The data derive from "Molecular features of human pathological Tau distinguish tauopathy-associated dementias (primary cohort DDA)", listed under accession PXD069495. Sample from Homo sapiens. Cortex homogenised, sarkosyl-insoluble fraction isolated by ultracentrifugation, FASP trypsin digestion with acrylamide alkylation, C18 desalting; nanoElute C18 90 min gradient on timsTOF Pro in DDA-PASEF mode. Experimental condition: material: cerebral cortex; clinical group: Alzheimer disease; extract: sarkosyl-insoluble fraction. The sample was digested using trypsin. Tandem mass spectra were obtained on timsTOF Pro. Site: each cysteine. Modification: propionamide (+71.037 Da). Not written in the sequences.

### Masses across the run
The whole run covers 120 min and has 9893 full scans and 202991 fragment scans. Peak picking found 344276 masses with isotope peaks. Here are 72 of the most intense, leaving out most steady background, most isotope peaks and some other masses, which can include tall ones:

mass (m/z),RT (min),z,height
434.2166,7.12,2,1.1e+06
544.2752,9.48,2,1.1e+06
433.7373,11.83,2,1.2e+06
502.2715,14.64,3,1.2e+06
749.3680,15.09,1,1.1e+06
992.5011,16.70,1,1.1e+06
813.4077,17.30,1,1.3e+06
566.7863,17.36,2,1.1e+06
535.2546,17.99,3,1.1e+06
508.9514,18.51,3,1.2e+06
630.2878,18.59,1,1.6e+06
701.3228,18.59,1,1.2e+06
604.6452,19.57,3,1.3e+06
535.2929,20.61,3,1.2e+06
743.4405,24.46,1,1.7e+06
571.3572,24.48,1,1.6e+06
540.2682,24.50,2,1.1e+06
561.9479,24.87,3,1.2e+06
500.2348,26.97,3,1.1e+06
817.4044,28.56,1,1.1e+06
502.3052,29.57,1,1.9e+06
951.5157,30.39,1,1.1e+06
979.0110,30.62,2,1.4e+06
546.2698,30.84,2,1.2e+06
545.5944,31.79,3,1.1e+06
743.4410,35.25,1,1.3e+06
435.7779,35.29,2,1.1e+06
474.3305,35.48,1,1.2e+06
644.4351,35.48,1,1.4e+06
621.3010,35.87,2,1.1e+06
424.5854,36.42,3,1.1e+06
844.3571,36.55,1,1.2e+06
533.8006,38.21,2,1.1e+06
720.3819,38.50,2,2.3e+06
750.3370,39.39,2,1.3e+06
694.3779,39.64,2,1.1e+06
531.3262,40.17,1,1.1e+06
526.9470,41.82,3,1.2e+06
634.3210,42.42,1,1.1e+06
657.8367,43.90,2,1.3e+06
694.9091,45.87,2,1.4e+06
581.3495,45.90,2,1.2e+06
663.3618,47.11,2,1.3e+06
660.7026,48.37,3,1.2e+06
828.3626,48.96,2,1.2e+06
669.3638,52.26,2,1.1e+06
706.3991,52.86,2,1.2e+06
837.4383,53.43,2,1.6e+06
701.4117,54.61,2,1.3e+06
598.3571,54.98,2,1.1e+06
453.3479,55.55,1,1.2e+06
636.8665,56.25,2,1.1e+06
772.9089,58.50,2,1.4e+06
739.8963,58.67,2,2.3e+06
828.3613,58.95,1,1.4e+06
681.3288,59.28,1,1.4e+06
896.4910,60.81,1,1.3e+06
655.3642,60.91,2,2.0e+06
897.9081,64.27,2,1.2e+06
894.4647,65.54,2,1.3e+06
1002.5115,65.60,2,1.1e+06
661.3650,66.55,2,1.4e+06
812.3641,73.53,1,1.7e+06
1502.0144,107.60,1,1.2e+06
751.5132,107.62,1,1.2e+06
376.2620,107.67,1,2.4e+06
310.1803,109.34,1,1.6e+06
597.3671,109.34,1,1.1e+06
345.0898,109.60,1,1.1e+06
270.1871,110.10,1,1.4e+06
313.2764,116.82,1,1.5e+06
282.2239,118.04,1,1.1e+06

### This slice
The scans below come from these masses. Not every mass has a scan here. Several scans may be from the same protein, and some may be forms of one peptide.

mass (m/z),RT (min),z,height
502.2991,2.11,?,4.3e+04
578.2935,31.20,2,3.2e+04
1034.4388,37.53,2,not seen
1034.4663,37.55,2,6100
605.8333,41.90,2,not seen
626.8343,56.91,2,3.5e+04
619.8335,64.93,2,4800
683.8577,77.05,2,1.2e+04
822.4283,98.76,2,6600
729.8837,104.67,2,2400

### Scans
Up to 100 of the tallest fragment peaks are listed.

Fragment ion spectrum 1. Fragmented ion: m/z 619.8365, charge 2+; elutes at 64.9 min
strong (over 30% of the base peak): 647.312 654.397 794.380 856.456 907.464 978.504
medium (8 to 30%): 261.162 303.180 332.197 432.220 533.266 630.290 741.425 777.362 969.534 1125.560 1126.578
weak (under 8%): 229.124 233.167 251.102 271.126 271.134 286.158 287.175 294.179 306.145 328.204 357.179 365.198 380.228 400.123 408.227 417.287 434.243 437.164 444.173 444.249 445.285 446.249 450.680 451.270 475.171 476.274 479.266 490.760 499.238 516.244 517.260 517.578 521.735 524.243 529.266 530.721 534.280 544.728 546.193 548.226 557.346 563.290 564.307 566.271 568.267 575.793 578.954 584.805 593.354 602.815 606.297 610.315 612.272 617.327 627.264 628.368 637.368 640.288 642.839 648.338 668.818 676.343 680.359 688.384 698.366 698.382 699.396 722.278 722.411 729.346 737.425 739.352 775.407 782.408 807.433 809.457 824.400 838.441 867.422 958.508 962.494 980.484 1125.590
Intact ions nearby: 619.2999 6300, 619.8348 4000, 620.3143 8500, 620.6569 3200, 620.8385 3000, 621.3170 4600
Ion assignments:
| m/z | ion |
|---|---|
| 794.38 | y6 |
| 978.50 | y8 |
| 647.31 | y5 |
| 907.46 | y7 |
| 332.20 | b3 |
| 261.16 | b2 |
| 777.36 | y6-17 |
| 1125.56 | y9 |
| 630.29 | y5-17 |
| 533.27 | y4 |
| 303.18 | y2 |
| 432.22 | y3 |
| 417.29 | a4 |
| 479.27 | int FALF |
| 688.38 | b6-18 |
| 516.24 | y4-17 |
| 563.29 | y9(2+) |
| 233.17 | a2 |
| 445.29 | b4 |
| 807.43 | b7 |
First choice: IFALFNTEQR
Confidence: firm, 99%
Also possible: n/a
From: Dynamin-1 (DNM1, Q05193) (or a close relative)

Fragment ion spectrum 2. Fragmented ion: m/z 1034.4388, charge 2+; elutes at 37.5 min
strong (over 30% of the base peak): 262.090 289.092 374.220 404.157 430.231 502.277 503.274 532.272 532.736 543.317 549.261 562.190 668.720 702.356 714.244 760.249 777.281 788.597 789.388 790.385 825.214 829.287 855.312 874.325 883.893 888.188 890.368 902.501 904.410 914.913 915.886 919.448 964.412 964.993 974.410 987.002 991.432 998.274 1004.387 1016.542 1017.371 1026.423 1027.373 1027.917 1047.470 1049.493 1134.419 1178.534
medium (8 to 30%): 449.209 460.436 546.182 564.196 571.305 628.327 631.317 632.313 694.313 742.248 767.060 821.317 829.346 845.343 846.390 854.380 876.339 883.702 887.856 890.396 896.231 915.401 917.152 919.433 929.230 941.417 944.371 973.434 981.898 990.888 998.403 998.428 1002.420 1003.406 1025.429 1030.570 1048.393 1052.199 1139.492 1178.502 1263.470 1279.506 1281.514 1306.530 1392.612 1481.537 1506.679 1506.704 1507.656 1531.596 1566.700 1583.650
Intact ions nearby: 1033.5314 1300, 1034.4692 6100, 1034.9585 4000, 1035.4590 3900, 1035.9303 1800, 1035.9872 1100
Ion assignments:
| m/z | ion |
|---|---|
| 502.28 | y4 |
| 890.37 | b8 |
| 1047.47 | y9 |
| 702.36 | y6 |
| 262.09 | b2 |
| 1004.39 | b9-17 |
| 777.28 | b7 |
| 562.19 | b5 |
| 789.39 | y7 |
| 374.22 | y3 |
| 760.25 | b7-17 |
| 1279.51 | b11 |
| 631.32 | y5 |
| 1178.50 | y10 |
| 1025.43 | p-18(2+) |
| 1003.41 | b9-18 |
| 1506.68 | y13 |
First choice: SCGDQNTLMEESAEQAQR
Confidence: firm, 99%
Also possible: n/a
From: Dynamin-1 (DNM1, Q05193)

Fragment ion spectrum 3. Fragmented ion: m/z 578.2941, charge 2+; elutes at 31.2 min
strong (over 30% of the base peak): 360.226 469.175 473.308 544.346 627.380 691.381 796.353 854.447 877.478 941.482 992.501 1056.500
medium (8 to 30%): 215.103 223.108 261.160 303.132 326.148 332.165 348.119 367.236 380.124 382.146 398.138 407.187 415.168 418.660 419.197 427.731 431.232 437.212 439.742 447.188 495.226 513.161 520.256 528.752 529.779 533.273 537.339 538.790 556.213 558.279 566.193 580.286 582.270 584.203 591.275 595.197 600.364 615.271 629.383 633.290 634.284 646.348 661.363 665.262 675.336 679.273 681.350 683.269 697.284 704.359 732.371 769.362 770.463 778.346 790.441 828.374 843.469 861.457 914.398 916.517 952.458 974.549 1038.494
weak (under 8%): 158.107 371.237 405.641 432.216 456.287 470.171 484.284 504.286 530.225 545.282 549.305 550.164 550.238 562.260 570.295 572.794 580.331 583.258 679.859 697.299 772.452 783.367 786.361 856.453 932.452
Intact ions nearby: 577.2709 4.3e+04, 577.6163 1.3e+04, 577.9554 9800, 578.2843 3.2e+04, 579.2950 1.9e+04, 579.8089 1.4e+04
Ion assignments:
| m/z | ion |
|---|---|
| 691.38 | y6 |
| 544.35 | y5 |
| 854.45 | y7 |
| 360.23 | y3 |
| 941.48 | y8 |
| 877.48 | y8-64 |
| 627.38 | y6-64 |
| 1056.50 | y9 |
| 469.18 | int SYM[Oxidation]A |
| 473.31 | y4 |
| 992.50 | y9-64 |
| 796.35 | b7 |
| 1038.49 | y9-18 |
| 261.16 | y2 |
| 790.44 | y7-64 |
| 495.23 | int YM[Oxidation]AI |
| 332.17 | int M[Oxidation]AI |
| 398.14 | int SYM[Oxidation] |
| 665.26 | b6-18 |
| 447.19 | b4-18 |
| 683.27 | b6 |
| 528.75 | y9(2+) |
| 382.15 | int YM[Oxidation]A |
| 215.10 | b2 |
| 778.35 | b7-18 |
| 427.73 | y7(2+) |
| 431.23 | int M[Oxidation]AIV |
| 456.29 | y4-17 |
First choice: VDSYM[Oxidation]AIVNK
Confidence: firm, 99%
Also possible: n/a
From: Dynamin-1 (DNM1, Q05193) (or a close relative)

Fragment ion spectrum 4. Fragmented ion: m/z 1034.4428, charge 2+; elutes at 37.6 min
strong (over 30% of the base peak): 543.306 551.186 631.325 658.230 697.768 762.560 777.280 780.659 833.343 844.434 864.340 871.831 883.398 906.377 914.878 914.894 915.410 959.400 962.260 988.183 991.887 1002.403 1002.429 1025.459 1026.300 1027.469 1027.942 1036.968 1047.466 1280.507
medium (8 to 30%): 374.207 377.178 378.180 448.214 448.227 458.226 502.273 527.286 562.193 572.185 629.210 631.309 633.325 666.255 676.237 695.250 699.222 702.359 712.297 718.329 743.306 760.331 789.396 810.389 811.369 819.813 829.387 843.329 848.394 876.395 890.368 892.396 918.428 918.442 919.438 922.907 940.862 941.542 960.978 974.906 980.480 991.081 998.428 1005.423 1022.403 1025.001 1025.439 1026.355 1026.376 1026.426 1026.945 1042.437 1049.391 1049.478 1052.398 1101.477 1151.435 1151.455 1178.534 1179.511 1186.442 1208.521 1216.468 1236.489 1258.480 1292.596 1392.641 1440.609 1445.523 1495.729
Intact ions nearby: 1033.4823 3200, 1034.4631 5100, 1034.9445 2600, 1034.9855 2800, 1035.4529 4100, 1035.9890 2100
Same precursor as scan 2 and at about the same time. Recurring here: scan 2's b5, b7, b8, y4, y5, y6, y7 and y9.
Ion assignments:
| m/z | ion |
|---|---|
| 1047.47 | y9 |
| 658.23 | b6-18 |
| 777.28 | b7 |
| 1178.53 | y10 |
| 702.36 | y6 |
| 1025.44 | p-18(2+) |
| 676.24 | b6 |
| 562.19 | b5 |
| 631.31 | y5 |
| 890.37 | b8 |
| 374.21 | y3 |
| 918.43 | y8 |
| 1392.64 | y12 |
| 789.40 | y7 |
| 502.27 | y4 |
First choice: SCGDQNTLMEESAEQAQR
Confidence: firm, 99%
Also possible: n/a
From: Dynamin-1 (DNM1, Q05193)

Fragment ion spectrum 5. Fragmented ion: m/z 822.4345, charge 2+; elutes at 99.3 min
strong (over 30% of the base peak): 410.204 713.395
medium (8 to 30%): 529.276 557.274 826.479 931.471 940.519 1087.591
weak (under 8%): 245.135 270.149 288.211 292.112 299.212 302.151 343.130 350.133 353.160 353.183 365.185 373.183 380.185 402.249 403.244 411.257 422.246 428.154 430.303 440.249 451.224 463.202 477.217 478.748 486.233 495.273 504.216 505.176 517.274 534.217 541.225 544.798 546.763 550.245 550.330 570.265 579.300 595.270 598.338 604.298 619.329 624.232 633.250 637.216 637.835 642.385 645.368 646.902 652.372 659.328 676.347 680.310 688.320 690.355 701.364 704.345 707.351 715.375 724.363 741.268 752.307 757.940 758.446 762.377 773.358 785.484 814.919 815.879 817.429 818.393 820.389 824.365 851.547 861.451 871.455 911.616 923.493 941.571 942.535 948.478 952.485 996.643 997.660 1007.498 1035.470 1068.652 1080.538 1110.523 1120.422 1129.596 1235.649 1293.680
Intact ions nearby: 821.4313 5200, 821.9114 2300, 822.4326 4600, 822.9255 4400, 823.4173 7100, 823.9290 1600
Ion assignments:
| m/z | ion |
|---|---|
| 713.40 | y6 |
| 410.20 | b4 |
| 1087.59 | y9 |
| 931.47 | b8 |
| 557.27 | b5 |
| 940.52 | y8 |
| 529.28 | a5 |
| 826.48 | y7 |
| 704.35 | b6 |
| 353.18 | b3 |
| 402.25 | y3 |
| 637.84 | y11-17(2+) |
| 517.27 | y4 |
| 818.39 | b7 |
| 676.35 | a6 |
| 923.49 | y8-17 |
| 701.36 | y12-18(2+) |
| 598.34 | y5-18 |
First choice: [Glu->pyro-Glu]-EIQGFFNIPVDNLR
Confidence: fair, 75%
Also possible: n/a
From: Phosphoribosyl pyrophosphate synthase-associated protein 2 (PRPSAP2, O60256), if the peptide is right

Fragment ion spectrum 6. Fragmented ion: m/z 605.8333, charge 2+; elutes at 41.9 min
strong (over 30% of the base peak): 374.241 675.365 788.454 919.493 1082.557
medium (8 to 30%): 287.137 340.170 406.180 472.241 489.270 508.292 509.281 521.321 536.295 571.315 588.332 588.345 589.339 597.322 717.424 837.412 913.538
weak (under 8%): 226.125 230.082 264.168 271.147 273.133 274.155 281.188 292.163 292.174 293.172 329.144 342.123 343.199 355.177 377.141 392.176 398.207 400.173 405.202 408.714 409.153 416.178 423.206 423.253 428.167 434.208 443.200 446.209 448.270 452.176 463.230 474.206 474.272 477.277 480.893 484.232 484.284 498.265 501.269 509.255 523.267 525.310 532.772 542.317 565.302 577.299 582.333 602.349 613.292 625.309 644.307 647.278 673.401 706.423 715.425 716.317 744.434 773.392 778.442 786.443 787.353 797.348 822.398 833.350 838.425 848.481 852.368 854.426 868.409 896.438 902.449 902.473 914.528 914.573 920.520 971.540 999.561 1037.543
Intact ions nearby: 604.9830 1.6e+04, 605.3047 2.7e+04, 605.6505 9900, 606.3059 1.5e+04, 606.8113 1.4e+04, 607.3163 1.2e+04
Ion assignments:
| m/z | ion |
|---|---|
| 919.49 | y8 |
| 788.45 | y7 |
| 675.37 | y6 |
| 1082.56 | y9 |
| 374.24 | y3 |
| 489.27 | y4 |
| 406.18 | b3-17 |
| 837.41 | b7 |
| 508.29 | a4 |
| 472.24 | y4-17 |
| 536.30 | b4 |
| 597.32 | p-17(2+) |
| 571.32 | y5-17 |
| 588.33 | y5 |
| 274.16 | b2-18 |
| 405.20 | b3-18 |
| 902.47 | y8-17 |
| 264.17 | a2 |
| 416.18 | int SVDN |
| 292.16 | b2 |
| 329.14 | int VDN |
| 423.21 | b3 |
| 532.77 | b9(2+) |
First choice: KYMLSVDNLK
Confidence: firm, 99%
Also possible: n/a
From: Dynamin-1 (DNM1, Q05193)

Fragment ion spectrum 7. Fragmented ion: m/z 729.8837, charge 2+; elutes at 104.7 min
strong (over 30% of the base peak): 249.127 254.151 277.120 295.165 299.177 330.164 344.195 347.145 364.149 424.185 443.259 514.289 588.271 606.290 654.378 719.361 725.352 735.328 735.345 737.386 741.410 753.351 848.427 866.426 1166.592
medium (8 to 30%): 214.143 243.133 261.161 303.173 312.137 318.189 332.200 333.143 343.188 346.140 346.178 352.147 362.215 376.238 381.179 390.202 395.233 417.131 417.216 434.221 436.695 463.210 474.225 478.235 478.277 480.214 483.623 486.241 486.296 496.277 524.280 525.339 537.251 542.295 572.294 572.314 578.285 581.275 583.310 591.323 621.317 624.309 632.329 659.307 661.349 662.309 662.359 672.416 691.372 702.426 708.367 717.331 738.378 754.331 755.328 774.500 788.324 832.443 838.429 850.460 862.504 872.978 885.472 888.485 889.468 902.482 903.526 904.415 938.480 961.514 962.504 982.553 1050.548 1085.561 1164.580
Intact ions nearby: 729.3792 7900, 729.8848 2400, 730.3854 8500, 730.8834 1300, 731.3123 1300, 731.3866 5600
Ion assignments:
| m/z | ion |
|---|---|
| 866.43 | b7 |
| 277.12 | b2 |
| 753.35 | b6 |
| 606.29 | b5-18 |
| 848.43 | b7-18 |
| 725.35 | a6 |
| 364.15 | int FSE |
| 249.13 | a2 |
| 295.17 | y2 |
| 330.16 | int SEL |
| 735.33 | b6-18 |
| 624.31 | b5 |
| 390.20 | b3 |
| 1050.55 | b9 |
| 346.14 | int FSE-18 |
| 1164.58 | b10 |
| 838.43 | a7 |
| 961.51 | b8-18 |
| 463.21 | y4-17 |
First choice: EFIFSELLANLY
Confidence: firm, 99%
Also possible: n/a
From: Dynamin-1 (DNM1, Q05193) (or a close relative)

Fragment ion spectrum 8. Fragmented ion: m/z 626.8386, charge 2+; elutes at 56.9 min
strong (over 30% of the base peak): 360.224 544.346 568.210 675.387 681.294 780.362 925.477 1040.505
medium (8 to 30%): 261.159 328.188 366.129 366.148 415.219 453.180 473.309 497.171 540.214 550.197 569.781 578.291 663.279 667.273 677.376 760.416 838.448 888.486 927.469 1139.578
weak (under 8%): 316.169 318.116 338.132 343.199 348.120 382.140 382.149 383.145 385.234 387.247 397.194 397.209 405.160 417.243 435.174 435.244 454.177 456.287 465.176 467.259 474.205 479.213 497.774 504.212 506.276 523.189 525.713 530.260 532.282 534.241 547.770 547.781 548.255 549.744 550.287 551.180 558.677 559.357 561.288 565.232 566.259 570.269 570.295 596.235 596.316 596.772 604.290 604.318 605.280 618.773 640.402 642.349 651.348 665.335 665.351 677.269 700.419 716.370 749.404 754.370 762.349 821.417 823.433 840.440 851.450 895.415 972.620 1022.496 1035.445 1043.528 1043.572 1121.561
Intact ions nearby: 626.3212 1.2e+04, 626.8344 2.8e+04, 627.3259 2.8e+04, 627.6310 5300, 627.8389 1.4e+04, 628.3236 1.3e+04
Relative to scan 3, the neutral mass is about 97.09 Da heavier. Shared peaks include that scan's y2, y3, y4 and y5. Moved by the same mass: scan 3's b6 to 780.36 (b7 here).
Ion assignments:
| m/z | ion |
|---|---|
| 1040.51 | y9 |
| 675.39 | y6 |
| 925.48 | y8 |
| 360.22 | y3 |
| 544.35 | y5 |
| 780.36 | b7 |
| 473.31 | y4 |
| 838.45 | y7 |
| 1139.58 | y10 |
| 453.18 | int SYMA |
| 366.15 | int YMA |
| 366.13 | int DSY |
| 497.17 | int DSYM |
| 261.16 | y2 |
| 328.19 | b3 |
| 415.22 | b4 |
| 578.29 | b5 |
| 762.35 | b7-18 |
| 550.29 | a5 |
| 343.20 | y3-17 |
| 348.12 | int DSY-18 |
| 1022.50 | y9-18 |
| 1121.56 | y10-18 |
| 397.21 | b4-18 |
| 316.17 | int MAI |
| 456.29 | y4-17 |
| 561.29 | y10-18(2+) |
| 570.30 | y10(2+) |
| 821.42 | y7-17 |
First choice: LVDSYMAIVNK
Confidence: firm, 99%
Also possible: n/a
From: Dynamin-1 (DNM1, Q05193) (or a close relative)

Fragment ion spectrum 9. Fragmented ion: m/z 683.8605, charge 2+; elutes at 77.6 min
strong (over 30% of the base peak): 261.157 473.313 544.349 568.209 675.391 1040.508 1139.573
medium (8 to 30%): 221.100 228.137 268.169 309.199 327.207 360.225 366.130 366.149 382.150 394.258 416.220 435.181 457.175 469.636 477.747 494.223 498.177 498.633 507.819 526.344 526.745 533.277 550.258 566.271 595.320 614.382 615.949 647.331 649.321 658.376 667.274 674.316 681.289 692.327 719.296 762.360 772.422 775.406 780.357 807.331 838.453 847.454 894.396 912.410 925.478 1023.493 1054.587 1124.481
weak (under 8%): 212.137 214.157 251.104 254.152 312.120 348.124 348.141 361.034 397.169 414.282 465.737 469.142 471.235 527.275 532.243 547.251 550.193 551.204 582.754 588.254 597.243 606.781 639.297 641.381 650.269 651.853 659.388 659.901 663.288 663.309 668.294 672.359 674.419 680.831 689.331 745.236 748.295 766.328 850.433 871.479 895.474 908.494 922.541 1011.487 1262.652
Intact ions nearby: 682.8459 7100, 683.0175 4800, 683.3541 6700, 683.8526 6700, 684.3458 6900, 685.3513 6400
Compared with scan 8, the neutral mass is about 114.04 Da heavier. The peaks in common include scan 8's y3, y4, y5, y6, y7, y8, y9 and y10. Moved by the same mass: that scan's b5 to 692.33 (b6 here), b7 to 894.40 (b8 here).
Ion assignments:
| m/z | ion |
|---|---|
| 1139.57 | y10 |
| 1040.51 | y9 |
| 544.35 | y5 |
| 261.16 | y2 |
| 675.39 | y6 |
| 473.31 | y4 |
| 327.21 | b3 |
| 925.48 | y8 |
| 366.13 | int DSY |
| 366.15 | int YMA |
| 228.14 | b2 |
| 894.40 | b8 |
| 360.23 | y3 |
| 692.33 | b6 |
| 1023.49 | y9-17 |
| 674.32 | b6-18 |
| 838.45 | y7 |
| 251.10 | int SY |
First choice: NLVDSYMAIVNK
Confidence: firm, 99%
Also possible: n/a
From: Dynamin-1 (DNM1, Q05193) (or a close relative)

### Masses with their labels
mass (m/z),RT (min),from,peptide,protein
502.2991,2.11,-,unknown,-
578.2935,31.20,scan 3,VDSYM[Oxidation]AIVNK,DNM1 (or a close relative)
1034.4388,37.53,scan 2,SCGDQNTLMEESAEQAQR,DNM1
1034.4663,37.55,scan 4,SCGDQNTLMEESAEQAQR,DNM1
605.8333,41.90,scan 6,KYMLSVDNLK,DNM1
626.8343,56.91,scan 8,LVDSYMAIVNK,DNM1 (or a close relative)
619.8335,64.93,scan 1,IFALFNTEQR,DNM1 (or a close relative)
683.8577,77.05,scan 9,NLVDSYMAIVNK,DNM1 (or a close relative)
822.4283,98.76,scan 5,[Glu->pyro-Glu]-EIQGFFNIPVDNLR (uncertain),"PRPSAP2, if the peptide is right"
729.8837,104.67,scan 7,EFIFSELLANLY,DNM1 (or a close relative)

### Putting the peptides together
- Scans 1, 2, 3, 4, 6, 7, 8 and 9: 7 peptides of Dynamin-1 (DNM1, Q05193). These scans cover residues 562-571, 585-594, 664-675 and 695-724 of its 864 residues. 5 of the peptides could also come from a close relative.